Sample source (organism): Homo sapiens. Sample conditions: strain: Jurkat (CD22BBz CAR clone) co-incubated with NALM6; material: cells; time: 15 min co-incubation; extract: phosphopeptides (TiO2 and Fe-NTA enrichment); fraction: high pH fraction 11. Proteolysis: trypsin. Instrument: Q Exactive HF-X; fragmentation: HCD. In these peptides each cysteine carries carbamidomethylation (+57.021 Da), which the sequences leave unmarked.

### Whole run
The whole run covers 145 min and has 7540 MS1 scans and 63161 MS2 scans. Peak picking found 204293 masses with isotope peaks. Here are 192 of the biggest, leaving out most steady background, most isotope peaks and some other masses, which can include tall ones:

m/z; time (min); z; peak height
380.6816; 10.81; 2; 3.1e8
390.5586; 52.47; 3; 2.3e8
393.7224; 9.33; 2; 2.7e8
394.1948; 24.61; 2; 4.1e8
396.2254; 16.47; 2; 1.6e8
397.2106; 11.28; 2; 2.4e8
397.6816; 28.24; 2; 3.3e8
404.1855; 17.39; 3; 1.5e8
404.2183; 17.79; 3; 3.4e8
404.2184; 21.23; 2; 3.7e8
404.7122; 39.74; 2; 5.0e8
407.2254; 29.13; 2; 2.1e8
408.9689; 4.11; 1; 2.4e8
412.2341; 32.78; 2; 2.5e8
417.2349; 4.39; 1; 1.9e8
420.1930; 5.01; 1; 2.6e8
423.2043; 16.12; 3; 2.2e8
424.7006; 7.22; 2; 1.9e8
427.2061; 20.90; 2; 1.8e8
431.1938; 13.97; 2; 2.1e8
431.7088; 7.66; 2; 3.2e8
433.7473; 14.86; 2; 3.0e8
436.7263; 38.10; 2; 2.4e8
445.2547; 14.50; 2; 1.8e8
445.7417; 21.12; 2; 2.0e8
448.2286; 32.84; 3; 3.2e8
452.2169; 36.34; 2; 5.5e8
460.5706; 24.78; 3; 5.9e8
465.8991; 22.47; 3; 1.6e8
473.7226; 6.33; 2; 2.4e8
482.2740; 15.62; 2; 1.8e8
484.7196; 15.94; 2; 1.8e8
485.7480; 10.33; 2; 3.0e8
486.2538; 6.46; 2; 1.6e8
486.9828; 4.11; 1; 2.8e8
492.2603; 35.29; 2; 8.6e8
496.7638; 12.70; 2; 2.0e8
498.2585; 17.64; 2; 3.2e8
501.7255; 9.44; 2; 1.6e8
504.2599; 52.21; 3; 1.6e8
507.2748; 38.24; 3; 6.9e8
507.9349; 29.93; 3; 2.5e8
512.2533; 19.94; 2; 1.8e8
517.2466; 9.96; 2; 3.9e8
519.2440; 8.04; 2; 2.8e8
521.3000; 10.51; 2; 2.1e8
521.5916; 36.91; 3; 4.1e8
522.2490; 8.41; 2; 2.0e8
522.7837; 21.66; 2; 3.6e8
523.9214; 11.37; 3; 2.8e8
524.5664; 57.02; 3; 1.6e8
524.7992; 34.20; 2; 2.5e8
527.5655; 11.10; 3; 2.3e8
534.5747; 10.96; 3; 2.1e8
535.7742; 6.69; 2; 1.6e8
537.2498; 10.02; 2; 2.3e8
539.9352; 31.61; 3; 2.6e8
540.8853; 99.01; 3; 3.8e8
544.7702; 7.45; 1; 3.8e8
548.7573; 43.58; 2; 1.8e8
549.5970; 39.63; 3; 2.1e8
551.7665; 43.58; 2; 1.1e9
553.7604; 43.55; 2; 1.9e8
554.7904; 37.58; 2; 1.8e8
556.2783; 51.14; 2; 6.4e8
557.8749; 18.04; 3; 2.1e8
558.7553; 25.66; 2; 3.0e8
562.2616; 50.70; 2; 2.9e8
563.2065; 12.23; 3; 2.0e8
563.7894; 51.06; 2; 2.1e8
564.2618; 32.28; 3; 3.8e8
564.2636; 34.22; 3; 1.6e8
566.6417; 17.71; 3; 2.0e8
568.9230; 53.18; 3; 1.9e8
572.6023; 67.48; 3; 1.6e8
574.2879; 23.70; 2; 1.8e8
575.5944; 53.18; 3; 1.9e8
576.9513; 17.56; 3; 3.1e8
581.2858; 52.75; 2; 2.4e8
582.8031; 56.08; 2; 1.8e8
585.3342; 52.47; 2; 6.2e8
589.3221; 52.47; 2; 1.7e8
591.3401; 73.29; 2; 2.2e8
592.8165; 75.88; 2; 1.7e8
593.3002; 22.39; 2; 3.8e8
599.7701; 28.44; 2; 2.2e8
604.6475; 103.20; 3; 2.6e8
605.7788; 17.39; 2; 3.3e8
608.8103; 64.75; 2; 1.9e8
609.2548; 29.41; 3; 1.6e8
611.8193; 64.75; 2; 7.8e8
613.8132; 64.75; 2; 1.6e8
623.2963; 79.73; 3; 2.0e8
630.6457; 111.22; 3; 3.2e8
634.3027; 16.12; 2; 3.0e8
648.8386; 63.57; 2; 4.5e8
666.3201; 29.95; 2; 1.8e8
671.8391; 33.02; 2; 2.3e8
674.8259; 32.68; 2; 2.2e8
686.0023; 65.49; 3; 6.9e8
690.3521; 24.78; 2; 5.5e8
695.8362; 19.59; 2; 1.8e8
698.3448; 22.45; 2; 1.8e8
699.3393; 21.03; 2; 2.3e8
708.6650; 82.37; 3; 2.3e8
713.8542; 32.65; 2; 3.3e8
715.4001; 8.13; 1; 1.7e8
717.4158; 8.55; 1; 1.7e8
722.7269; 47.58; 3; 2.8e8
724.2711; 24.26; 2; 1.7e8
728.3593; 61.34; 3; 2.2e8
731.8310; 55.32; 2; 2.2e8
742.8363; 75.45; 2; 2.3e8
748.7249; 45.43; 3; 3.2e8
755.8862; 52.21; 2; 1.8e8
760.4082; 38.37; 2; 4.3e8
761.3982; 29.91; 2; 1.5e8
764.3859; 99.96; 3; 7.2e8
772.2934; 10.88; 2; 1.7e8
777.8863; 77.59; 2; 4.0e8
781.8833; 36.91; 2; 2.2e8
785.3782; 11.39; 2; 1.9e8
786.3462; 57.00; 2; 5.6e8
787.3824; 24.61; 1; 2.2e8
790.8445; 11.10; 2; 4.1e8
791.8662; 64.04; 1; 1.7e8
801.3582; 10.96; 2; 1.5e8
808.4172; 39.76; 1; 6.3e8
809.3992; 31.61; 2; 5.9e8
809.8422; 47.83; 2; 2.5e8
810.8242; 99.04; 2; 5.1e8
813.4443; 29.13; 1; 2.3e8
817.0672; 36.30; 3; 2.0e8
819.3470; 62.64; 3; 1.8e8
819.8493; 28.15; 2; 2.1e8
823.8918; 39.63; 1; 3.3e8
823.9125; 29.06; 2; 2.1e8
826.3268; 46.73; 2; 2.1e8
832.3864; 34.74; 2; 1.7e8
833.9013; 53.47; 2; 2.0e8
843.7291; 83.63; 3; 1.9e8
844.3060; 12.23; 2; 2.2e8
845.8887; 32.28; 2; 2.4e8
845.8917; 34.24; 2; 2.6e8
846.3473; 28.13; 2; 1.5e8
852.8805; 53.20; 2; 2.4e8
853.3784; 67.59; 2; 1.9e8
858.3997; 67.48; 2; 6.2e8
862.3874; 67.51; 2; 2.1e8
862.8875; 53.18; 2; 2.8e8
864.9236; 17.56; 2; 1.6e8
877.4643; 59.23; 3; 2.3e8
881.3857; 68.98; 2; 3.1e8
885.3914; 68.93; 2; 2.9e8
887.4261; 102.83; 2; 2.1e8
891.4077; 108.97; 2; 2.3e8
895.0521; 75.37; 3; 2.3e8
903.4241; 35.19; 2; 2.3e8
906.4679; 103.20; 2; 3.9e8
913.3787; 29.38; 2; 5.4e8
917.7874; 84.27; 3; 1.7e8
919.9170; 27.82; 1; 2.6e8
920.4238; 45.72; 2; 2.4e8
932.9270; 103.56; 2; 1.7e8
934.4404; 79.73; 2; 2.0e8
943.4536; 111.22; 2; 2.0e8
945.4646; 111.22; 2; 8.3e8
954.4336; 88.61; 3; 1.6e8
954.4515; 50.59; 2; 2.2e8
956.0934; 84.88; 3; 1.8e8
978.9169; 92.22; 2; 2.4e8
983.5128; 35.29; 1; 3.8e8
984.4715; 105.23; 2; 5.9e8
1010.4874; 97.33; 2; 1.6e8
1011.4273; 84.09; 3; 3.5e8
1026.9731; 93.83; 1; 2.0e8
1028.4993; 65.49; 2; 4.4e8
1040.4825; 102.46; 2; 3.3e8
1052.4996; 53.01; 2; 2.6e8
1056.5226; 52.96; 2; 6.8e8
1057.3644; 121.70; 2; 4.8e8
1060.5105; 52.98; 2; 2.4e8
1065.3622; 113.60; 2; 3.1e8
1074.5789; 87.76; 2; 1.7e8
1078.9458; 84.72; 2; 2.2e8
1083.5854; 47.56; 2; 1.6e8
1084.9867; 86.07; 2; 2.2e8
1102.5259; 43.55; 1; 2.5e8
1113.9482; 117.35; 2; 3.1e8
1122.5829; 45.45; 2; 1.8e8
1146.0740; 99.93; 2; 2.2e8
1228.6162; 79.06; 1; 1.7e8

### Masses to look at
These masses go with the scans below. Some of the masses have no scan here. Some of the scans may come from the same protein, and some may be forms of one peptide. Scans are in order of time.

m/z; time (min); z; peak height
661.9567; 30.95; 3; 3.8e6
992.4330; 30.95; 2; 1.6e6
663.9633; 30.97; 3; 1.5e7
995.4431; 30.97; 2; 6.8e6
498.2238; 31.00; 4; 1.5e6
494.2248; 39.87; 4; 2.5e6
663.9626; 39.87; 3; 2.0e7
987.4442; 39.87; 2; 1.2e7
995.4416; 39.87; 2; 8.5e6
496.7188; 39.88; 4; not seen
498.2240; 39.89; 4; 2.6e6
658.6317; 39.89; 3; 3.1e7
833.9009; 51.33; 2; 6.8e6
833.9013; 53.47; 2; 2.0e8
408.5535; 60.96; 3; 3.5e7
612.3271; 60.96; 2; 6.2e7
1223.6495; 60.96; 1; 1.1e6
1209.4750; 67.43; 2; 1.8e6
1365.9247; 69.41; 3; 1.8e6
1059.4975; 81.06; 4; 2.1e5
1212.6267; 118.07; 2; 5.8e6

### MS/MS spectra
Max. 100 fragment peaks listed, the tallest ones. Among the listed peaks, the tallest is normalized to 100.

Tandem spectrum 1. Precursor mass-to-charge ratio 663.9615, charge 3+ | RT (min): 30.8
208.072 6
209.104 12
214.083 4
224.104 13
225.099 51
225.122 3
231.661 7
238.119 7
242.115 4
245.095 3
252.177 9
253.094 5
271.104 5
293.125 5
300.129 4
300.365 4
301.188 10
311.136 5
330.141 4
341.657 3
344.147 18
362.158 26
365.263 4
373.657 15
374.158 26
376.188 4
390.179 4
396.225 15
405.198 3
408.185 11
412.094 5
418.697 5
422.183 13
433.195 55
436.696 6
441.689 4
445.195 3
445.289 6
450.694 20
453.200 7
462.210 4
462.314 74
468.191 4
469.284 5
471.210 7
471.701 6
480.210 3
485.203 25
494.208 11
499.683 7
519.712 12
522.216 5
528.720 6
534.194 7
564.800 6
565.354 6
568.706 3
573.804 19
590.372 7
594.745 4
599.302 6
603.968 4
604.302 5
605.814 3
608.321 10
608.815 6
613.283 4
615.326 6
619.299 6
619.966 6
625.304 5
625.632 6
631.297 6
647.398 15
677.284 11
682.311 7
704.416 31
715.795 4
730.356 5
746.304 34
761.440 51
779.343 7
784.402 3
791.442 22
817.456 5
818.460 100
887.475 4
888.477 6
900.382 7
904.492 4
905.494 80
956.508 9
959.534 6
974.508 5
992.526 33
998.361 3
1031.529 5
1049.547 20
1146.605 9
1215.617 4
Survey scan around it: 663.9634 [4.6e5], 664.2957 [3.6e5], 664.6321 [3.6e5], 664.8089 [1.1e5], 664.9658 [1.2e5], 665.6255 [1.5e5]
Plausible peptides:
* SHHAPM[+15.9949]S[+79.9663]PGSSGGGGQPLAR[+6.0201] [99%]
Source protein: AT-rich interactive domain-containing protein 1A (ARID1A, O14497)
Assignments: y2 at 252.177, y3 at 365.263, y4 at 462.314, y4++ at 231.661, y5 at 590.372, y6 at 647.398, y7 at 704.416, y8 at 761.440, y9 at 818.460, y10 at 905.494, y11 at 992.526, y12 at 1049.547, y13 at 1146.605, y13++ at 573.804, y16++ at 779.343, b2 at 225.099, b3 at 362.158, b4 at 433.195, b6 at 677.284, b9 at 998.361, b9++ at 499.683, y4-NH3 at 445.289, y10-H2O at 887.475, y11-H2O at 974.508, y12-H2O at 1031.529, y13-H2O++ at 564.800, y14-H3PO4 at 1215.617, y16-H3PO4++ at 730.356, b3-H2O at 344.147, b6-CH4SO at 613.283, b6-H2O++ at 330.141, b7-H3PO4 at 746.304, b7-H3PO4++ at 373.657, b8-H3PO4++ at 422.183, b9-H3PO4 at 900.382, b9-H3PO4++ at 450.694, b10-H3PO4++ at 494.208, b10-H2O++ at 534.194, b13-H3PO4++ at 594.745, b16-H3PO4++ at 715.795, a4 at 405.198, int HA at 209.104, int PGS-H2O at 224.104, int PGS at 242.115, int PM[+15.9949] at 245.095, int GGGQ at 300.129, int GQPL at 396.225, int PM[+15.9949]S[+79.9663] at 412.094

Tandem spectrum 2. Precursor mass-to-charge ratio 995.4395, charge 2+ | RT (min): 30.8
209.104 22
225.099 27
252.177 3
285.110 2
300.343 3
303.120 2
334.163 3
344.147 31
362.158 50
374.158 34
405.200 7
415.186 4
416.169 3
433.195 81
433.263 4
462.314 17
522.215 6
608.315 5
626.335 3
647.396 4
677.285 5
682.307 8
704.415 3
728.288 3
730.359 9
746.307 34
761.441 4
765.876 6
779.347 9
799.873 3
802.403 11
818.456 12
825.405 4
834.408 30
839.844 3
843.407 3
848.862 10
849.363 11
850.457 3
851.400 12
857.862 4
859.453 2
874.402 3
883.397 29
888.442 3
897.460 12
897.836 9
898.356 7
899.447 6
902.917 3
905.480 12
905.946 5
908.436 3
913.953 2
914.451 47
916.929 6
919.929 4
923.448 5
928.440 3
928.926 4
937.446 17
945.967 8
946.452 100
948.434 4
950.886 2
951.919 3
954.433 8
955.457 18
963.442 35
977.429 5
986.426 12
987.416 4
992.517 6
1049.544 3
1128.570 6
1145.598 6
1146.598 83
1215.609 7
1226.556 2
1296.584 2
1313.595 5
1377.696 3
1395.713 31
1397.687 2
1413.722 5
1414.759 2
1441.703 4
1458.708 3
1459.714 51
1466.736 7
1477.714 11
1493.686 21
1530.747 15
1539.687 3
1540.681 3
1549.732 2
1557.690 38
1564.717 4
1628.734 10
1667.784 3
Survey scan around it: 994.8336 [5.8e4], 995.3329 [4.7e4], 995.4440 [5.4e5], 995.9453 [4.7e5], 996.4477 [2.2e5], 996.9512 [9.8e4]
Same neutral mass as scan 1, at another charge and at about the same time. Recurring here: that scan's y7, y8, y9, y10, y11, y12, y13 and y16++.
Plausible peptides:
* SHHAPM[+15.9949]S[+79.9663]PGSSGGGGQPLAR[+6.0201] [99%]
Source protein: AT-rich interactive domain-containing protein 1A (ARID1A, O14497)
Assignments: y2 at 252.177, y4 at 462.314, y6 at 647.396, y7 at 704.415, y8 at 761.441, y9 at 818.456, y10 at 905.480, y11 at 992.517, y12 at 1049.544, y13 at 1146.598, y14 at 1313.595, y16 at 1557.690, y16++ at 779.347, y17 at 1628.734, y18++ at 883.397, y19++ at 951.919, b2 at 225.099, b3 at 362.158, b4 at 433.195, b6 at 677.285, y14-H3PO4 at 1215.609, y14-NH3 at 1296.584, y14-H3PO4++ at 608.315, y16-H3PO4 at 1459.714, y16-CH4SO at 1493.686, y16-H2O at 1539.687, y16-H3PO4++ at 730.359, y17-H3PO4 at 1530.747, y17-CH4SO at 1564.717, y17-H3PO4++ at 765.876, y18-H3PO4 at 1667.784, y18-H3PO4++ at 834.408, y18-CH4SO++ at 851.400, y18-H2O++ at 874.402, y19-CH4SO++ at 919.929, b3-H2O at 344.147, b4-H2O at 415.186, b7-H3PO4 at 746.307, b10-H3PO4 at 987.416, a3 at 334.163, a4 at 405.200, p-H3PO4++ at 946.452, p-CH4SO++ at 963.442, p-H2O++ at 986.426, int HA at 209.104, y16-H2O 13C at 1540.681

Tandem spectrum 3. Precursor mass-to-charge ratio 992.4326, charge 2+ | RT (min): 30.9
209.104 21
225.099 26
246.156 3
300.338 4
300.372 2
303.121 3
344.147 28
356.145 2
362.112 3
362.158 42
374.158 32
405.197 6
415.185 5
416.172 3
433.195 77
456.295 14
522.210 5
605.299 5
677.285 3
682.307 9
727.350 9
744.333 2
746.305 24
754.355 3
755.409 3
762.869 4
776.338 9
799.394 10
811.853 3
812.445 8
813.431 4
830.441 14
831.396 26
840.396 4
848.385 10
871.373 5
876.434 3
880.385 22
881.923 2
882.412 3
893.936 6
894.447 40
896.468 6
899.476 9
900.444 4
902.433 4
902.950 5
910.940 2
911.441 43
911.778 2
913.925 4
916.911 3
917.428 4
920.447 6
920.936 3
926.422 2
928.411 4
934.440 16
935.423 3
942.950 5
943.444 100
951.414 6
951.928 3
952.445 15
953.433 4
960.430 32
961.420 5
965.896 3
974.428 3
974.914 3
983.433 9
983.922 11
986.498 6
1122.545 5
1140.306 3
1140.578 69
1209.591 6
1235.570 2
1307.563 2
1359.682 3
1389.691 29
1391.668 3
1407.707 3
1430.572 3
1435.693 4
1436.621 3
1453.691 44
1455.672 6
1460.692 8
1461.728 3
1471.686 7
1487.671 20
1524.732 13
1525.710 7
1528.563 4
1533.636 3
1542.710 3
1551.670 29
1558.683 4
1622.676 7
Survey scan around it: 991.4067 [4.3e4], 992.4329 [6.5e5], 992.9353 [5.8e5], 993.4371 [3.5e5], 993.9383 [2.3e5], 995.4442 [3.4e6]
Against scan 1, this peptide measures about 6.01 Da lighter. The peaks in common include that scan's b2, b3, b4 and b6. Shifted by that mass: that scan's y4 to 456.295, y9 to 812.445, y10 to 899.476, y11 to 986.498, y13 to 1140.578.
Plausible peptides:
* SHHAPM[+15.9949]S[+79.9663]PGSSGGGGQPLAR [99%]
Source protein: AT-rich interactive domain-containing protein 1A (ARID1A, O14497)
Assignments: y2 at 246.156, y4 at 456.295, y8 at 755.409, y9 at 812.445, y10 at 899.476, y11 at 986.498, y13 at 1140.578, y14 at 1307.563, y16 at 1551.670, y16++ at 776.338, y17++ at 811.853, y18++ at 880.385, b2 at 225.099, b3 at 362.158, b4 at 433.195, b6 at 677.285, b16 at 1528.563, y14-H3PO4 at 1209.591, y14-H3PO4++ at 605.299, y15-H2O at 1436.621, y16-H3PO4 at 1453.691, y16-CH4SO at 1487.671, y16-H2O at 1533.636, y16-H3PO4++ at 727.350, y16-CH4SO++ at 744.333, y17-H3PO4 at 1524.732, y17-H3PO4++ at 762.869, y18-H3PO4++ at 831.396, y18-CH4SO++ at 848.385, y18-H2O++ at 871.373, b3-H2O at 344.147, b4-H2O at 415.185, b7-H3PO4 at 746.305, b16-H3PO4 at 1430.572, a4 at 405.197, p-H3PO4++ at 943.444, p-CH4SO++ at 960.430, p-H2O++ at 983.433, p-NH3++ at 983.922, int HA at 209.104

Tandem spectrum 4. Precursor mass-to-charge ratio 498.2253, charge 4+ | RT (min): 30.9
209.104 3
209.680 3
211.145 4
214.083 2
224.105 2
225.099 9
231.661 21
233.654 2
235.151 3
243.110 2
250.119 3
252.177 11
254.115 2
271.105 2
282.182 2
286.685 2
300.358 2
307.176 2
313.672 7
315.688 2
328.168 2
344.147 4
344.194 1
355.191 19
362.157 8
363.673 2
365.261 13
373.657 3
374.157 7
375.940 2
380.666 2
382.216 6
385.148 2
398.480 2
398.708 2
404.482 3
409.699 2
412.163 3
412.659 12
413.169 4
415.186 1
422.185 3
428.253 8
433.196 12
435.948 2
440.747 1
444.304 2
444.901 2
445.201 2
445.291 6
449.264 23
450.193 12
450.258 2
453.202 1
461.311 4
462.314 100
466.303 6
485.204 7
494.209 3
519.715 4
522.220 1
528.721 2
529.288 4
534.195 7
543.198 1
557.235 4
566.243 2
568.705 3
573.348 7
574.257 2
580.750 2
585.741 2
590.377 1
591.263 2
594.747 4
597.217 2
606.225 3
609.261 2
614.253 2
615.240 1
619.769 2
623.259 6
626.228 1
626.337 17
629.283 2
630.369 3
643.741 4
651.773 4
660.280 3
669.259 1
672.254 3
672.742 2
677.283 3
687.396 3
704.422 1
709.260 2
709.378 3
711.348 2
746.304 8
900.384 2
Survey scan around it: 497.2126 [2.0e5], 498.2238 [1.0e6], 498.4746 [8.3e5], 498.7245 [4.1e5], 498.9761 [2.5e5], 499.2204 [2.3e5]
The same neutral mass as scan 2, in a different charge state and at about the same time. Shared peaks include scan 2's b2, b3, b4, b6, y2, y4 and y7.
Plausible peptides:
* SHHAPM[+15.9949]S[+79.9663]PGSSGGGGQPLAR[+6.0201] [98%]
Source protein: AT-rich interactive domain-containing protein 1A (ARID1A, O14497)
Assignments: y2 at 252.177, y3 at 365.261, y4 at 462.314, y4++ at 231.661, y5 at 590.377, y7 at 704.422, b2 at 225.099, b3 at 362.157, b4 at 433.196, b6 at 677.283, b10++ at 543.198, b13++ at 643.741, b14++ at 672.254, y2-NH3 at 235.151, y4-H2O at 444.304, y4-NH3 at 445.291, y5-NH3 at 573.348, y6-NH3 at 630.369, y6-NH3++ at 315.688, y7-NH3 at 687.396, y7-NH3++ at 344.194, b3-H2O at 344.147, b4-H2O at 415.186, b7-H3PO4 at 746.304, b7-H3PO4++ at 373.657, b8-H3PO4++ at 422.185, b9-H3PO4 at 900.384, b10-H3PO4++ at 494.209, b10-H2O++ at 534.195, b12-H2O++ at 606.225, b13-H3PO4++ at 594.747, b14-H3PO4++ at 623.259, b15-H3PO4++ at 651.773, int HA at 209.104, int PL at 211.145, int GGQ at 243.110, int PLA at 282.182

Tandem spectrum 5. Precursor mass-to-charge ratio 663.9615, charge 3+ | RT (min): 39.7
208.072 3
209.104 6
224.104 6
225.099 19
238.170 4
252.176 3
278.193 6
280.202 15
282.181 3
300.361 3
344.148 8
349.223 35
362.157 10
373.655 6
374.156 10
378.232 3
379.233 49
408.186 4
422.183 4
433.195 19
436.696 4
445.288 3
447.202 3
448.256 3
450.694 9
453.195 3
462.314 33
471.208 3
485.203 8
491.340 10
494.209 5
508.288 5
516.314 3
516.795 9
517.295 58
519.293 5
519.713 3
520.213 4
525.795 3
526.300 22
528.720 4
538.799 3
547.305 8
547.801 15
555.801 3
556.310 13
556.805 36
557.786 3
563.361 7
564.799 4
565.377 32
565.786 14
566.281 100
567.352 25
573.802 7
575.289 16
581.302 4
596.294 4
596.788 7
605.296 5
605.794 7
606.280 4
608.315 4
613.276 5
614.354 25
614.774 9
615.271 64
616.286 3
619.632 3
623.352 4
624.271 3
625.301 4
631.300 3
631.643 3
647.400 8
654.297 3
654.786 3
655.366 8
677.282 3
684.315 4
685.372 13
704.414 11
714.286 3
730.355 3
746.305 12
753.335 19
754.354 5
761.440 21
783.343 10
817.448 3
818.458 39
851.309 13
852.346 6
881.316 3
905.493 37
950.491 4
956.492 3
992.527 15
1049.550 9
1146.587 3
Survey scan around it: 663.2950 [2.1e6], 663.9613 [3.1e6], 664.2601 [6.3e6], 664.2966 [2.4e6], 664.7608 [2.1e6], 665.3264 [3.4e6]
Same precursor as scan 1, but 9 min later. Recurring here: scan 1's y7, y8, y9, y10, y11, y12, y13 and y13++.
Plausible peptides:
* SHHAPM[+15.9949]S[+79.9663]PGSSGGGGQPLAR[+6.0201] [99%]
Source protein: AT-rich interactive domain-containing protein 1A (ARID1A, O14497)
Assignments: y2 at 252.176, y4 at 462.314, y6 at 647.400, y7 at 704.414, y8 at 761.440, y9 at 818.458, y10 at 905.493, y11 at 992.527, y12 at 1049.550, y13 at 1146.587, y13++ at 573.802, b2 at 225.099, b3 at 362.157, b4 at 433.195, b6 at 677.282, y4-NH3 at 445.288, y13-H2O++ at 564.799, y14-H3PO4++ at 608.315, y16-H3PO4++ at 730.355, b3-H2O at 344.148, b7-H3PO4 at 746.305, b7-H3PO4++ at 373.655, b8-H3PO4++ at 422.183, b9-H3PO4++ at 450.694, b10-H3PO4++ at 494.209, p-H3PO4+++ at 631.300, int PLA at 282.181, int HAPM[+15.9949] at 453.195

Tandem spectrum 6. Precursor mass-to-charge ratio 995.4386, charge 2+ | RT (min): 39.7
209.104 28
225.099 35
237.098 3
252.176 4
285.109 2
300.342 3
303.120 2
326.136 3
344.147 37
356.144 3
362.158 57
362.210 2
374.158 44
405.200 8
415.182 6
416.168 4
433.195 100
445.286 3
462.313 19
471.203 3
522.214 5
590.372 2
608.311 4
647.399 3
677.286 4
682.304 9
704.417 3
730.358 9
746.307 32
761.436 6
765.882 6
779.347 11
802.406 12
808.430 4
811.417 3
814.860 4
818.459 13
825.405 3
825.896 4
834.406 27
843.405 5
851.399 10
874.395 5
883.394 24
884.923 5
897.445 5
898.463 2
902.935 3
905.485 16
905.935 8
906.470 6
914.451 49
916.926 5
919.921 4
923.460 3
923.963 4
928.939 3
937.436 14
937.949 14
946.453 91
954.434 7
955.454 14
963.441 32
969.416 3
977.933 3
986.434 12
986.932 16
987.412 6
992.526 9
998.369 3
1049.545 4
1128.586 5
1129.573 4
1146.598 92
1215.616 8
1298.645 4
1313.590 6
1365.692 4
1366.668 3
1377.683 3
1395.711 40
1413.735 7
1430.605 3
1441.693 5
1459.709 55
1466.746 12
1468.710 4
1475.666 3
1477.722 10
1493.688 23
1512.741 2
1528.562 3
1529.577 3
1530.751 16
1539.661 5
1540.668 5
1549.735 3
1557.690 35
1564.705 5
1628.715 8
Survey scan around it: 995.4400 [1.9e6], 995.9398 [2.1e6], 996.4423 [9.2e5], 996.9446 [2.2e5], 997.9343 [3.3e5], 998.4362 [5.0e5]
Same neutral mass as scan 1, in a different charge state, but 9 min later. Recurring here: that scan's y7, y8, y9, y10, y11, y12, y13 and y16++.
Plausible peptides:
* SHHAPM[+15.9949]S[+79.9663]PGSSGGGGQPLAR[+6.0201] [99%]
Source protein: AT-rich interactive domain-containing protein 1A (ARID1A, O14497)
Assignments: y2 at 252.176, y4 at 462.313, y5 at 590.372, y6 at 647.399, y7 at 704.417, y8 at 761.436, y9 at 818.459, y10 at 905.485, y11 at 992.526, y12 at 1049.545, y13 at 1146.598, y14 at 1313.590, y16 at 1557.690, y16++ at 779.347, y17 at 1628.715, y17++ at 814.860, y18++ at 883.394, b2 at 225.099, b3 at 362.158, b4 at 433.195, b6 at 677.286, b9 at 998.369, b16 at 1528.562, y4-NH3 at 445.286, y13-H2O at 1128.586, y13-NH3 at 1129.573, y14-H3PO4 at 1215.616, y14-H3PO4++ at 608.311, y16-H3PO4 at 1459.709, y16-CH4SO at 1493.688, y16-H2O at 1539.661, y16-NH3 at 1540.668, y16-H3PO4++ at 730.358, y17-H3PO4 at 1530.751, y17-H3PO4++ at 765.882, y18-H3PO4++ at 834.406, y18-CH4SO++ at 851.399, y18-H2O++ at 874.395, y19-H3PO4++ at 902.935, b3-H2O at 344.147, b4-H2O at 415.182, b7-H3PO4 at 746.307, b10-H3PO4 at 987.412, b16-H3PO4 at 1430.605, a4 at 405.200, p-H3PO4++ at 946.453, p-CH4SO++ at 963.441, p-H2O++ at 986.434, p-NH3++ at 986.932, int HA at 209.104, b16 13C at 1529.577

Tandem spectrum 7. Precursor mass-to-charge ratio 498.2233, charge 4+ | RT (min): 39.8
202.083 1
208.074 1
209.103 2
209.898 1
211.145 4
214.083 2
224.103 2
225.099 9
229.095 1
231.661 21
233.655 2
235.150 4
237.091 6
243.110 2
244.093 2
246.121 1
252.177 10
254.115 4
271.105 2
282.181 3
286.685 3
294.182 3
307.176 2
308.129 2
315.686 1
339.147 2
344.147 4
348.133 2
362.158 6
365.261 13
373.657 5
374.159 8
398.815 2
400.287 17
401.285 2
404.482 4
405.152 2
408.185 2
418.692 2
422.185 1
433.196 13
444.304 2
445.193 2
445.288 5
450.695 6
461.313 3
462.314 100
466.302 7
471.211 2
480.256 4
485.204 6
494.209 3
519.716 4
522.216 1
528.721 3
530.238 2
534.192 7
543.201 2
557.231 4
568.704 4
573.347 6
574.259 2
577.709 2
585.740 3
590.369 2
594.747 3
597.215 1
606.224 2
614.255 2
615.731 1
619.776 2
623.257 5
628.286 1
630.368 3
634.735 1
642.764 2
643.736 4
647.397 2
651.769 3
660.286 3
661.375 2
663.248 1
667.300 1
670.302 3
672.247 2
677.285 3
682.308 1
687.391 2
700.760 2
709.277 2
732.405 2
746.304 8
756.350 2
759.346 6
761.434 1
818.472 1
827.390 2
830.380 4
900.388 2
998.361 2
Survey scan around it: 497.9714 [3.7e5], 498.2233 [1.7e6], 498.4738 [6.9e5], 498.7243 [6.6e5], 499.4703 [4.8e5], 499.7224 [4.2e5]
The same neutral mass as scan 2, at another charge, but 9 min later. Recurring here: that scan's b2, b3, b4, b6, y2, y4, y6 and y8.
Plausible peptides:
* SHHAPM[+15.9949]S[+79.9663]PGSSGGGGQPLAR[+6.0201] [99%]
Source protein: AT-rich interactive domain-containing protein 1A (ARID1A, O14497)
Assignments: y2 at 252.177, y3 at 365.261, y4 at 462.314, y4++ at 231.661, y5 at 590.369, y6 at 647.397, y8 at 761.434, b2 at 225.099, b3 at 362.158, b4 at 433.196, b6 at 677.285, b6++ at 339.147, b9 at 998.361, b10++ at 543.201, b13++ at 643.736, b14++ at 672.247, b15++ at 700.760, y2-NH3 at 235.150, y4-H2O at 444.304, y4-NH3 at 445.288, y5-NH3 at 573.347, y6-NH3 at 630.368, y6-NH3++ at 315.686, y7-NH3 at 687.391, b3-H2O at 344.147, b7-H3PO4 at 746.304, b7-H3PO4++ at 373.657, b8-H3PO4++ at 422.185, b9-H3PO4 at 900.388, b9-H3PO4++ at 450.695, b10-H3PO4++ at 494.209, b10-H2O++ at 534.192, b11-H2O++ at 577.709, b12-H2O++ at 606.224, b13-H3PO4++ at 594.747, b13-H2O++ at 634.735, b14-H3PO4++ at 623.257, b14-H2O++ at 663.248, b15-H3PO4++ at 651.769, int SGG at 202.083, int HA at 209.103, int PL at 211.145, int GGGG at 229.095, int GGQ at 243.110, int PLA at 282.181

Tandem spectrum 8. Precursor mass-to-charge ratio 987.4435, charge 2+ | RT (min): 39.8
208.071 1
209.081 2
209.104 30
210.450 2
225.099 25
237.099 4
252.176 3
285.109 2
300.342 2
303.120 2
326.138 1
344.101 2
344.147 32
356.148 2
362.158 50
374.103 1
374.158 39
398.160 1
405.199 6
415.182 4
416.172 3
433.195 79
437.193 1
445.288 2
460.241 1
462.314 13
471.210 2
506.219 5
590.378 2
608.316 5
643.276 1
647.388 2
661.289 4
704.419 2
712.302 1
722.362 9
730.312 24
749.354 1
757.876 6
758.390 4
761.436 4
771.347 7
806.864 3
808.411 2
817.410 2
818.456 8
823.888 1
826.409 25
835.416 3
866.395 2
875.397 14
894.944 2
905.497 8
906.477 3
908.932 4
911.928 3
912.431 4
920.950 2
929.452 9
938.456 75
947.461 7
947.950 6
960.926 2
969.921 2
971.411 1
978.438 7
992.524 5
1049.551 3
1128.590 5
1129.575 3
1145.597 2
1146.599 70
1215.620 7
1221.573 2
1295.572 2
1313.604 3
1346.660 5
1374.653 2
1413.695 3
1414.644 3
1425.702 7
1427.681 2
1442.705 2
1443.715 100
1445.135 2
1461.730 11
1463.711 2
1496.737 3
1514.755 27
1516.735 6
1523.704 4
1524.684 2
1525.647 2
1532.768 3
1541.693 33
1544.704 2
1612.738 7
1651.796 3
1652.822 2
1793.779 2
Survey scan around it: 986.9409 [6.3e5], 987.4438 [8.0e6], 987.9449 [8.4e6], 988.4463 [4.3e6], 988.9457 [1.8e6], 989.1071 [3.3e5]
Relative to scan 6, this peptide measures about 15.99 Da lighter. Shared peaks include that scan's y7, y8, y9, y10, y11, y12, y13 and y14. Moved by the same mass, divided by the ion's charge: that scan's b6 to 661.289, y16 to 1541.693, y16++ to 771.347, y17 to 1612.738, y17++ to 806.864.
Plausible peptides:
* SHHAPMS[+79.9663]PGSSGGGGQPLAR[+6.0201] [99%]
Source protein: AT-rich interactive domain-containing protein 1A (ARID1A, O14497)
Assignments: y2 at 252.176, y4 at 462.314, y5 at 590.378, y6 at 647.388, y7 at 704.419, y8 at 761.436, y9 at 818.456, y10 at 905.497, y11 at 992.524, y12 at 1049.551, y13 at 1146.599, y14 at 1313.604, y16 at 1541.693, y16++ at 771.347, y17 at 1612.738, y17++ at 806.864, y18++ at 875.397, b2 at 225.099, b3 at 362.158, b4 at 433.195, b6 at 661.289, y4-NH3 at 445.288, y13-H2O at 1128.590, y13-NH3 at 1129.575, y14-H3PO4 at 1215.620, y14-H2O at 1295.572, y14-H3PO4++ at 608.316, y15-H3PO4 at 1346.660, y16-H3PO4 at 1443.715, y16-NH3 at 1524.684, y16-H3PO4++ at 722.362, y17-H3PO4 at 1514.755, y17-H3PO4++ at 757.876, y18-H3PO4 at 1651.796, y18-H3PO4++ at 826.409, y18-H2O++ at 866.395, y19-H3PO4++ at 894.944, b3-H2O at 344.147, b4-H2O at 415.182, b6-H2O at 643.276, b7-H3PO4 at 730.312, b10-H3PO4 at 971.411, a4 at 405.199, p-H3PO4++ at 938.456, p-H2O++ at 978.438, int HA at 209.104

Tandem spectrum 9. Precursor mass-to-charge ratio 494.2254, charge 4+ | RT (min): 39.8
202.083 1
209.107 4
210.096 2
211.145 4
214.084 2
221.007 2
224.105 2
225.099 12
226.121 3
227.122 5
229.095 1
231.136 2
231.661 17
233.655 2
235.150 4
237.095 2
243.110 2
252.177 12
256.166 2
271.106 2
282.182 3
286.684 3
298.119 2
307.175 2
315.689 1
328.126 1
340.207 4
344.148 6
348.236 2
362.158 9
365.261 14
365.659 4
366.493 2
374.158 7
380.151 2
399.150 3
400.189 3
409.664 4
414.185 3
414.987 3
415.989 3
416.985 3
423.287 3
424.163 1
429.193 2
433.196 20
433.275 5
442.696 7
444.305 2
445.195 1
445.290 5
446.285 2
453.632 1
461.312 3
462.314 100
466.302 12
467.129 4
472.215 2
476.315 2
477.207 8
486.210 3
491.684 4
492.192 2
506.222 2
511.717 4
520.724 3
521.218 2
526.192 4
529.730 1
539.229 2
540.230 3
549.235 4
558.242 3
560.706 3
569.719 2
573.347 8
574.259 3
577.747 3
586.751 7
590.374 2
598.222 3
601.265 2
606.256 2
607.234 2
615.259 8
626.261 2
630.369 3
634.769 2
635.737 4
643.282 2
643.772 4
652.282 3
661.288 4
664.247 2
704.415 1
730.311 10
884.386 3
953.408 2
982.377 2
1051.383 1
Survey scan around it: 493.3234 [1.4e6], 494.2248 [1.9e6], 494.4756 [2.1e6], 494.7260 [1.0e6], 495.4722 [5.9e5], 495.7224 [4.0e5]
The same neutral mass as scan 8, at another charge and at about the same time. Shared peaks include that scan's b2, b3, b4, b6, y2, y4, y5 and y7.
Plausible peptides:
* SHHAPMS[+79.9663]PGSSGGGGQPLAR[+6.0201] [99%]
Source protein: AT-rich interactive domain-containing protein 1A (ARID1A, O14497)
Assignments: y2 at 252.177, y3 at 365.261, y4 at 462.314, y4++ at 231.661, y5 at 590.374, y7 at 704.415, b2 at 225.099, b3 at 362.158, b4 at 433.196, b6 at 661.288, b9++ at 491.684, b9+++ at 328.126, b12++ at 607.234, b13++ at 635.737, b13+++ at 424.163, b14++ at 664.247, y2-NH3 at 235.150, y3-NH3 at 348.236, y4-H2O at 444.305, y4-NH3 at 445.290, y5-NH3 at 573.347, y6-NH3 at 630.369, y6-NH3++ at 315.689, b3-H2O at 344.148, b6-H2O at 643.282, b7-H3PO4 at 730.311, b7-H3PO4++ at 365.659, b8-H3PO4++ at 414.185, b9-H3PO4 at 884.386, b9-H3PO4++ at 442.696, b10-H2O at 1051.383, b10-H3PO4++ at 486.210, b10-H2O++ at 526.192, b11-H3PO4++ at 529.730, b11-H2O++ at 569.719, b12-H3PO4++ at 558.242, b12-H2O++ at 598.222, b13-H3PO4++ at 586.751, b14-H3PO4++ at 615.259, b15-H3PO4++ at 643.772, int SGG at 202.083, int PL at 211.145, int QP at 226.121, int GGGG at 229.095, int GGQ at 243.110, int PLA at 282.182

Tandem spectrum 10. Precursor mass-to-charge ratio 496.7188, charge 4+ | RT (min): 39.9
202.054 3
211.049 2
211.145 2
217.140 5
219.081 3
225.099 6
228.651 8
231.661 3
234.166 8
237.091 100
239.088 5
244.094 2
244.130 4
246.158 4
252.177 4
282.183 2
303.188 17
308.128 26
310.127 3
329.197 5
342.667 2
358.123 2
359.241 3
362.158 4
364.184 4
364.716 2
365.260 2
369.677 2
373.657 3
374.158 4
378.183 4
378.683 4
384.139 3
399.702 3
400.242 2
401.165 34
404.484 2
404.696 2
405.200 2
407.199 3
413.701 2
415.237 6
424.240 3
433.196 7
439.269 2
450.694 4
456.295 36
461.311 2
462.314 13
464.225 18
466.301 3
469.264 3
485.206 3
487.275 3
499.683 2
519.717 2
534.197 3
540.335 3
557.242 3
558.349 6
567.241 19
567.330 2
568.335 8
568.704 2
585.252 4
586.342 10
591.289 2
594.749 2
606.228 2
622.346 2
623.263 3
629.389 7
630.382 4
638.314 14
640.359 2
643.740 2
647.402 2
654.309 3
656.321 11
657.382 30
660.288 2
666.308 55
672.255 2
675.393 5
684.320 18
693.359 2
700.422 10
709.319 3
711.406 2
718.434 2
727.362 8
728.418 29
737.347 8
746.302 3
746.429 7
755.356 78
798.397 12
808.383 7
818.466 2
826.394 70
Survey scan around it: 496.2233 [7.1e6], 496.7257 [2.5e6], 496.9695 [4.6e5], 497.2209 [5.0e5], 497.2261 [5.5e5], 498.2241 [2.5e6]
Same neutral mass as scan 3, in a different charge state, but 9 min later. Shared peaks include that scan's b2, b3, b4, y2 and y4.
Plausible peptides:
* SHHAPM[+15.9949]S[+79.9663]PGSSGGGGQPLAR [90%]
Source protein: AT-rich interactive domain-containing protein 1A (ARID1A, O14497)
Assignments: y2 at 246.158, y3 at 359.241, y4 at 456.295, y4++ at 228.651, b2 at 225.099, b3 at 362.158, b4 at 433.196, b9++ at 499.683, b13++ at 643.740, b14++ at 672.255, y4-NH3 at 439.269, y5-NH3 at 567.330, b7-H3PO4 at 746.302, b7-H3PO4++ at 373.657, b9-H3PO4++ at 450.694, b10-H2O++ at 534.197, b12-H2O++ at 606.228, b13-H3PO4++ at 594.749, b14-H3PO4++ at 623.263, a4 at 405.200

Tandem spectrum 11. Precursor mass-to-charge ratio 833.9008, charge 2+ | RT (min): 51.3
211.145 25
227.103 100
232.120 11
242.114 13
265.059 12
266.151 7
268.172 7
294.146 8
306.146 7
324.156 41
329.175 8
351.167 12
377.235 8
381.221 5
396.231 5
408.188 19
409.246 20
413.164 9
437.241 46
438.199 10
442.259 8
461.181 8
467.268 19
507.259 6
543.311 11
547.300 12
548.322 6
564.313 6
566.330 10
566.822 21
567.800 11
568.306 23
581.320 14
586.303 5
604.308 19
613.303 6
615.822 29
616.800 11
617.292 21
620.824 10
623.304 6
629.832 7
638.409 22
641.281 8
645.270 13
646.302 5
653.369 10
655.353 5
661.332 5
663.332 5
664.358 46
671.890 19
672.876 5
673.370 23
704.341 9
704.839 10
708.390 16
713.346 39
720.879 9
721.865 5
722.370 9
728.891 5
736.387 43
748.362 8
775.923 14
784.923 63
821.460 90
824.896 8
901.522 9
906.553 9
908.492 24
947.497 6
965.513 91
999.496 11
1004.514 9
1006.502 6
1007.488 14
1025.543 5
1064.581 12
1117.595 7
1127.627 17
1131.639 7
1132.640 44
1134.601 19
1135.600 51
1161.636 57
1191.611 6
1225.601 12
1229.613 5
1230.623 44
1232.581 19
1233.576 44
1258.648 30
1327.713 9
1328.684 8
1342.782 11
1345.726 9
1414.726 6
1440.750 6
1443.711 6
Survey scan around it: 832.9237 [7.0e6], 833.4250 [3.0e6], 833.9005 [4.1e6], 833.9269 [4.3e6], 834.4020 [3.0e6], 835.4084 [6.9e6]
Plausible peptides:
* GPSPS[+79.9663]PVGSPASVAQSR[+6.0201] [98%]
Source protein: AT-rich interactive domain-containing protein 1A (ARID1A, O14497)
Assignments: y2 at 268.172, y3 at 396.231, y4 at 467.268, y6 at 653.369, y8 at 821.460, y9 at 908.492, y10 at 965.513, y11 at 1064.581, y12 at 1161.636, y12++ at 581.320, y14++ at 713.346, b3 at 242.114, y5-H2O at 548.322, y10-H2O at 947.497, y14-H3PO4 at 1327.713, y14-H3PO4++ at 664.358, y14-H2O++ at 704.341, y14-NH3++ at 704.839, b5-H3PO4 at 408.188, b7-H3PO4 at 604.308, b8-H3PO4 at 661.332, b9-H3PO4 at 748.362, p-H2O++ at 824.896, int PS[+79.9663]PV at 461.181, int PSPS[+79.9663]PV at 645.270

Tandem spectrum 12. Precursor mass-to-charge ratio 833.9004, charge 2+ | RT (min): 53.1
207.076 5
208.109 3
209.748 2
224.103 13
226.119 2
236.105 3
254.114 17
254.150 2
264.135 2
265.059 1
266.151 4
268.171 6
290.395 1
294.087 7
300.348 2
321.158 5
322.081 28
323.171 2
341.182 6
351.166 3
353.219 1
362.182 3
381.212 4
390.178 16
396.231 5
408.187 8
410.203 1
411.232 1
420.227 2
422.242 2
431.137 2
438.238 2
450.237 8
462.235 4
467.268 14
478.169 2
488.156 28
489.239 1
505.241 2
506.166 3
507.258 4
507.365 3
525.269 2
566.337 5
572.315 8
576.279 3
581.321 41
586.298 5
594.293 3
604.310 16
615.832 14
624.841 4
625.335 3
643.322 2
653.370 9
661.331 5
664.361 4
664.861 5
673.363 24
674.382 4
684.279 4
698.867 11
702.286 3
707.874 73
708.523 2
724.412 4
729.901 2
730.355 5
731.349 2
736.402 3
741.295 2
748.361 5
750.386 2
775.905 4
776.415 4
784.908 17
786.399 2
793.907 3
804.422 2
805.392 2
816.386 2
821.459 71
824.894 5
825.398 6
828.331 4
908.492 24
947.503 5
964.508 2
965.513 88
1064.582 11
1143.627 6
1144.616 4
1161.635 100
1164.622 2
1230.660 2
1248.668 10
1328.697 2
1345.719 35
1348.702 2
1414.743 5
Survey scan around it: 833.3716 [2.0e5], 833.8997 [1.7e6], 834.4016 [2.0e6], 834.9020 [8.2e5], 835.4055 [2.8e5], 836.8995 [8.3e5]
The same precursor as scan 11, but 2 min later. A modification may sit on another residue here, which would move the fragments between the two sites. Recurring here: scan 11's y4, y6, y8, y9, y10, y11, y12 and y12++.
Plausible peptides:
* GPS[+79.9663]PSPVGSPASVAQSR[+6.0201] [99%]
Source protein: AT-rich interactive domain-containing protein 1A (ARID1A, O14497)
Assignments: y2 at 268.171, y3 at 396.231, y4 at 467.268, y5 at 566.337, y6 at 653.370, y7 at 724.412, y8 at 821.459, y8++ at 411.232, y9 at 908.492, y10 at 965.513, y11 at 1064.582, y12 at 1161.635, y12++ at 581.321, y13 at 1248.668, y13++ at 624.841, y14 at 1345.719, y14++ at 673.363, y16++ at 805.392, b3 at 322.081, b5 at 506.166, b7 at 702.286, y4-NH3 at 450.237, y10-H2O at 947.503, y12-H2O at 1143.627, y12-NH3 at 1144.616, y12-H2O++ at 572.315, y13-H2O at 1230.660, y13-H2O++ at 615.832, y14-NH3 at 1328.697, y14-H2O++ at 664.361, y15-H3PO4 at 1414.743, y15-H3PO4++ at 707.874, b3-H3PO4 at 224.103, b4-H3PO4 at 321.158, b5-H3PO4 at 408.187, b5-H2O at 488.156, b6-H3PO4 at 505.241, b7-H3PO4 at 604.310, b7-H2O at 684.279, b8-H3PO4 at 661.331, b8-H2O at 741.295, b9-H3PO4 at 748.361, b9-H2O at 828.331, a3 at 294.087, a5 at 478.169, p-H3PO4++ at 784.908, p-H2O++ at 824.894, int PVG at 254.150, int PS[+79.9663] at 265.059, int SPVG at 341.182, int PSPV at 381.212, int PSPVG at 438.238, int PSPVGS at 525.269, y14-H2O++ 13C at 664.861, p-H2O++ 13C at 825.398

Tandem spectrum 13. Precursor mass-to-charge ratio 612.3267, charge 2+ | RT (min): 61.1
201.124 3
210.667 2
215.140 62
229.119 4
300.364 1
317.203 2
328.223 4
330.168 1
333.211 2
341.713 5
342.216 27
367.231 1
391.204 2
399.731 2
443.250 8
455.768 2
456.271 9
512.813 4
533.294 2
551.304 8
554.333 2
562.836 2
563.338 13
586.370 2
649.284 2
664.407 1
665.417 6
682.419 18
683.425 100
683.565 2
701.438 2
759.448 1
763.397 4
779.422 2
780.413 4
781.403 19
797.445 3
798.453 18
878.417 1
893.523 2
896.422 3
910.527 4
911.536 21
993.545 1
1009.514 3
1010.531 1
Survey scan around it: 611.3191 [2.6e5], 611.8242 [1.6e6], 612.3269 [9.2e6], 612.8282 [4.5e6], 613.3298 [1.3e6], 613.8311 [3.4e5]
Plausible peptides:
* TLLDPGR[+6.0201]FS[+79.9663]K[+4.0251] [99%]
Source protein: AT-rich interactive domain-containing protein 1A (ARID1A, O14497)
Assignments: y6 at 781.403, y6++ at 391.204, y7 at 896.422, y8 at 1009.514, b2 at 215.140, b3 at 328.223, b4 at 443.250, b7 at 759.448, y3-H3PO4 at 367.231, y5-H3PO4 at 586.370, y6-H3PO4 at 683.425, y6-H2O at 763.397, y6-H3PO4++ at 342.216, y7-H3PO4 at 798.453, y7-H2O at 878.417, y7-H3PO4++ at 399.731, y8-H3PO4 at 911.536, y8-H3PO4++ at 456.271, y9-H3PO4++ at 512.813, p-H3PO4++ at 563.338, int LD-CO at 201.124, int LD at 229.119, int PGR[+6.0201] at 317.203

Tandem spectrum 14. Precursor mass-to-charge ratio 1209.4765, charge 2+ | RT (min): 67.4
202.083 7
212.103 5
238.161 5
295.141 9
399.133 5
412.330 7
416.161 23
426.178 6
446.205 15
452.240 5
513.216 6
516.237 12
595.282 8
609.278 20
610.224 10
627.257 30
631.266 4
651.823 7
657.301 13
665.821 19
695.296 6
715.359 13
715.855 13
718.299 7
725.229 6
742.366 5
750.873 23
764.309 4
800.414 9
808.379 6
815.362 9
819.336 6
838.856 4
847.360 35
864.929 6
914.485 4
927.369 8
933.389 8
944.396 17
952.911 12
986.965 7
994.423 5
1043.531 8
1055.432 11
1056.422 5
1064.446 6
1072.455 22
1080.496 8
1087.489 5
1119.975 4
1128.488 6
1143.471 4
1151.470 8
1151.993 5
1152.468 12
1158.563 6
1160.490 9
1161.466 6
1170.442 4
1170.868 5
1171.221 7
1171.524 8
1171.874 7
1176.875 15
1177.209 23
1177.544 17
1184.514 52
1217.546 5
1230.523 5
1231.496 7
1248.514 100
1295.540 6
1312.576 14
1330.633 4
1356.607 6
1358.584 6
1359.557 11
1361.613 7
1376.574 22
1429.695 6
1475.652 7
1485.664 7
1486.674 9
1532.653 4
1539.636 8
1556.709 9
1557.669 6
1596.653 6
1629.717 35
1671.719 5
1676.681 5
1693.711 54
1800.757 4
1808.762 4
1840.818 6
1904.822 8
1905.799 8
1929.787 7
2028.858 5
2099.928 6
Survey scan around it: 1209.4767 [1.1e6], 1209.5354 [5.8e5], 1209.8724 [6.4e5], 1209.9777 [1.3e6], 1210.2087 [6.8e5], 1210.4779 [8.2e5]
Plausible peptides:
* NSMT[+79.9663]PNPGYQPSMNTSDMM[+15.9949]GR[+6.0201] [55%]
* NSMT[+79.9663]PNPGYQPSMNTSDM[+15.9949]MGR[+6.0201] [45%]
The site of the modification is ambiguous.
Source protein: AT-rich interactive domain-containing protein 1A (ARID1A, O14497)
Assignments, assuming the first: y2 at 238.161, y4 at 516.237, y5 at 631.266, y6 at 718.299, y7 at 819.336, y8 at 933.389, y10 at 1151.470, y11 at 1248.514, y12 at 1376.574, y13 at 1539.636, y14 at 1596.653, y15 at 1693.711, y15++ at 847.360, y17 at 1904.822, y17++ at 952.911, y20++ at 1152.468, b2 at 202.083, b6 at 725.229, b10 at 1170.442, y4-CH4SO at 452.240, y11-CH4SO at 1184.514, y11-NH3 at 1231.496, y12-CH4SO at 1312.576, y12-NH3 at 1359.557, y14-CH4SO at 1532.653, y15-CH4SO at 1629.717, y15-NH3 at 1676.681, y15-CH4SO++ at 815.362, y15-NH3++ at 838.856, y17-CH4SO at 1840.818, y18-H3PO4++ at 994.423, b4-H3PO4 at 416.161, b5-H3PO4 at 513.216, b6-H3PO4 at 627.257, b9-H3PO4 at 944.396, b10-H3PO4 at 1072.455, p-H3PO4++ at 1160.490, int PN at 212.103, int PGYQ at 446.205, int PNPGYQ at 657.301

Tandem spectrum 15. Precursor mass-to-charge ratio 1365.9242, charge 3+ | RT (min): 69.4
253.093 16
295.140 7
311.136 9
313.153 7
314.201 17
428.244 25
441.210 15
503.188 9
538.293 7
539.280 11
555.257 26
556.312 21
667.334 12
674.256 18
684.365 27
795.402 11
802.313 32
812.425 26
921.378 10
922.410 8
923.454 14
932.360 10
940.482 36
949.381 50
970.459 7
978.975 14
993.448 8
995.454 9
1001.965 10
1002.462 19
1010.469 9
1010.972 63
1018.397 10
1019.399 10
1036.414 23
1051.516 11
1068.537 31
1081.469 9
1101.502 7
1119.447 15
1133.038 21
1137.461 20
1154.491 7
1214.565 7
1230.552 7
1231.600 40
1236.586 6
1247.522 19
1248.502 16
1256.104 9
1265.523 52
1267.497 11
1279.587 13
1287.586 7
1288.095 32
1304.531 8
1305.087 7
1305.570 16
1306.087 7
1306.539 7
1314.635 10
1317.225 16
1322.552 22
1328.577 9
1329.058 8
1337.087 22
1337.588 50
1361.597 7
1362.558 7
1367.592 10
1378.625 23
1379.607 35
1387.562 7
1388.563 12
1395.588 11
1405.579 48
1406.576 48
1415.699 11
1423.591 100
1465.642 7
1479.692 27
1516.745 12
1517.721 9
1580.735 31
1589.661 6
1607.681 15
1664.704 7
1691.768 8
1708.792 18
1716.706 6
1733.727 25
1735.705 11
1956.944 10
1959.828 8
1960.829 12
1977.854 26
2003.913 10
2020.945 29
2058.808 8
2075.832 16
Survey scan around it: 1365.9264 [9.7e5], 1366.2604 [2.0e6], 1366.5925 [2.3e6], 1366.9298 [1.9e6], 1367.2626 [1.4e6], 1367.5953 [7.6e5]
Plausible peptides:
* HDSYGNQFSTQGTPSGS[+79.9663]PFPSQQTTM[+15.9949]YQQQQQNYK[+4.0251] [95%]
Source protein: AT-rich interactive domain-containing protein 1A (ARID1A, O14497)
Assignments: y2 at 314.201, y3 at 428.244, y4 at 556.312, y5 at 684.365, y6 at 812.425, y7 at 940.482, y8 at 1068.537, y9 at 1231.600, y10 at 1378.625, y11 at 1479.692, y12 at 1580.735, y13 at 1708.792, y16 at 2020.945, y16++ at 1010.972, y18++ at 1133.038, y22++ at 1337.087, b2 at 253.093, b4 at 503.188, b6 at 674.256, b7 at 802.313, b8 at 949.381, b9 at 1036.414, b10 at 1137.461, b11 at 1265.523, b12 at 1322.552, b13 at 1423.591, b15 at 1607.681, b16 at 1664.704, b19 at 2075.832, y4-H2O at 538.293, y4-NH3 at 539.280, y5-NH3 at 667.334, y6-NH3 at 795.402, y7-NH3 at 923.454, y8-NH3 at 1051.516, y9-NH3 at 1214.565, y10-CH4SO at 1314.635, y10-NH3 at 1361.597, y12-CH4SO at 1516.745, y13-NH3 at 1691.768, y16-CH4SO at 1956.944, y16-NH3 at 2003.913, y16-CH4SO++ at 978.975, y16-H2O++ at 1001.965, y16-NH3++ at 1002.462, y22-H3PO4++ at 1288.095, y22-CH4SO++ at 1305.087, y22-NH3++ at 1328.577, b8-NH3 at 932.360, b9-H2O at 1018.397, b9-NH3 at 1019.399, b10-H2O at 1119.447, b11-H2O at 1247.522, b11-NH3 at 1248.502, b12-H2O at 1304.531, b13-H2O at 1405.579, b13-NH3 at 1406.576, b15-H2O at 1589.661, b17-H3PO4 at 1733.727, b19-H3PO4 at 1977.854, b19-NH3 at 2058.808, b21-H3PO4++ at 1081.469, b27-H3PO4++ at 1465.642, a13 at 1395.588, int PSQ-H2O at 295.140, int PSQ at 313.153, int PSQQ at 441.210, y22++ 13C at 1337.588

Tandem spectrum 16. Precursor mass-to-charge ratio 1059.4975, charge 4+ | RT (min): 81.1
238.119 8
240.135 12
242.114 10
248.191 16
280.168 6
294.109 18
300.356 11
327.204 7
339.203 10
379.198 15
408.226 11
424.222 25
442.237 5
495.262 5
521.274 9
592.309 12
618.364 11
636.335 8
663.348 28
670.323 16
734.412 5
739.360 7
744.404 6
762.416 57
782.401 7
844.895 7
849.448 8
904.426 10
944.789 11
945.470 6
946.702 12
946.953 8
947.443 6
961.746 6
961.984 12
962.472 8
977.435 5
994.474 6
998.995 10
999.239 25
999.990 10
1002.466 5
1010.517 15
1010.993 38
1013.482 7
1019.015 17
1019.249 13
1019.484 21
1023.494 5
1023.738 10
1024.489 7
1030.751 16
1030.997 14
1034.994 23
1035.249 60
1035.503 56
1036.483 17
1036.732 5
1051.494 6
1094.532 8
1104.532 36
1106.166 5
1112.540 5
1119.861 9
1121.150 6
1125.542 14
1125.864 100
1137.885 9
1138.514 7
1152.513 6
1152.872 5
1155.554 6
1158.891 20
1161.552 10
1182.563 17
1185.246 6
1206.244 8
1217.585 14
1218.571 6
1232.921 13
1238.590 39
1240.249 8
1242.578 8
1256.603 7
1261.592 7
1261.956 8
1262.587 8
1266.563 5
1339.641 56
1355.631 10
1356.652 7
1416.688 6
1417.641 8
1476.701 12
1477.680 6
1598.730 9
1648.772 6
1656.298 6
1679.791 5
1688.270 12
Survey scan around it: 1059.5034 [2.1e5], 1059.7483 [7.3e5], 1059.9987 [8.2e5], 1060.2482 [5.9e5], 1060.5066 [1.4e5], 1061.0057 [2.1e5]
Plausible peptides:
* SGPLS[+79.9663]PAAVPGNQM[+15.9949]PPR[+6.0201]PPSGQSDSIMHPSMNQSSIAQDR[+6.0201] [85%]
* other [15%]
Source protein: AT-rich interactive domain-containing protein 1A (ARID1A, O14497)
Assignments: y3 at 424.222, y4 at 495.262, y7 at 782.401, y10 at 1155.554, y11 at 1242.578, y12 at 1339.641, y12++ at 670.323, y13 at 1476.701, y16++ at 904.426, y23++ at 1238.590, y26++ at 1416.688, y26+++ at 944.789, y28+++ at 1036.483, y31++ at 1688.270, y31+++ at 1125.864, y32+++ at 1158.891, y33+++ at 1182.563, y34+++ at 1206.244, b3 at 242.114, y10-NH3 at 1138.514, y31-CH4SO++ at 1656.298, y31-NH3++ at 1679.791, b6-H3PO4 at 521.274, b7-H3PO4 at 592.309, b8-H3PO4 at 663.348, b9-H3PO4 at 762.416, b22-H2O++ at 1104.532, p-H3PO4++++ at 1034.994, int PAA at 240.135, int PAAV at 339.203, p-H3PO4++++ 13C at 1035.249, p-H3PO4++++ 13C2 at 1035.503

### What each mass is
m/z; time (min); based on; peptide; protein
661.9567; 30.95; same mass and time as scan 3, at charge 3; SHHAPM[+15.9949]S[+79.9663]PGSSGGGGQPLAR; ARID1A
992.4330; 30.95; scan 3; SHHAPM[+15.9949]S[+79.9663]PGSSGGGGQPLAR; ARID1A
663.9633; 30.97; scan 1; SHHAPM[+15.9949]S[+79.9663]PGSSGGGGQPLAR[+6.0201]; ARID1A
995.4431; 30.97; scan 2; SHHAPM[+15.9949]S[+79.9663]PGSSGGGGQPLAR[+6.0201]; ARID1A
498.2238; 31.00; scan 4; SHHAPM[+15.9949]S[+79.9663]PGSSGGGGQPLAR[+6.0201]; ARID1A
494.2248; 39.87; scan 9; SHHAPMS[+79.9663]PGSSGGGGQPLAR[+6.0201]; ARID1A
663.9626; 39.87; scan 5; SHHAPM[+15.9949]S[+79.9663]PGSSGGGGQPLAR[+6.0201]; ARID1A
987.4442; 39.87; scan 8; SHHAPMS[+79.9663]PGSSGGGGQPLAR[+6.0201]; ARID1A
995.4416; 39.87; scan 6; SHHAPM[+15.9949]S[+79.9663]PGSSGGGGQPLAR[+6.0201]; ARID1A
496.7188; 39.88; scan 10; SHHAPM[+15.9949]S[+79.9663]PGSSGGGGQPLAR; ARID1A
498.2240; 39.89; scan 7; SHHAPM[+15.9949]S[+79.9663]PGSSGGGGQPLAR[+6.0201]; ARID1A
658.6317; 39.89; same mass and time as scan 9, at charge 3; SHHAPMS[+79.9663]PGSSGGGGQPLAR[+6.0201]; ARID1A
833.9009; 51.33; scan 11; GPSPS[+79.9663]PVGSPASVAQSR[+6.0201]; ARID1A
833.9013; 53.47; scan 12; GPS[+79.9663]PSPVGSPASVAQSR[+6.0201]; ARID1A
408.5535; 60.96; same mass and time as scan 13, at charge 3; TLLDPGR[+6.0201]FS[+79.9663]K[+4.0251]; ARID1A
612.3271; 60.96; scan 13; TLLDPGR[+6.0201]FS[+79.9663]K[+4.0251]; ARID1A
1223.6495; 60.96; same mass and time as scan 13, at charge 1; TLLDPGR[+6.0201]FS[+79.9663]K[+4.0251]; ARID1A
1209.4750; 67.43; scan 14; NSMT[+79.9663]PNPGYQPSMNTSDMM[+15.9949]GR[+6.0201] (site uncertain); ARID1A
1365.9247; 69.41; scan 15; HDSYGNQFSTQGTPSGS[+79.9663]PFPSQQTTM[+15.9949]YQQQQQNYK[+4.0251]; ARID1A
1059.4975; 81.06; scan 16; SGPLS[+79.9663]PAAVPGNQM[+15.9949]PPR[+6.0201]PPSGQSDSIMHPSMNQSSIAQDR[+6.0201]; ARID1A
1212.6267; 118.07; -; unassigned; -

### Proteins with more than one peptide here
- Scans 1, 2, 3, 4, 5, 6, 7, 8, 9, 10, 11, 12, 13, 14, 15 and 16: 6 peptides of AT-rich interactive domain-containing protein 1A (ARID1A, O14497). These scans cover residues 357-376, 694-750, 1203-1223, 1336-1370 and 1743-1752 of its 2285 residues.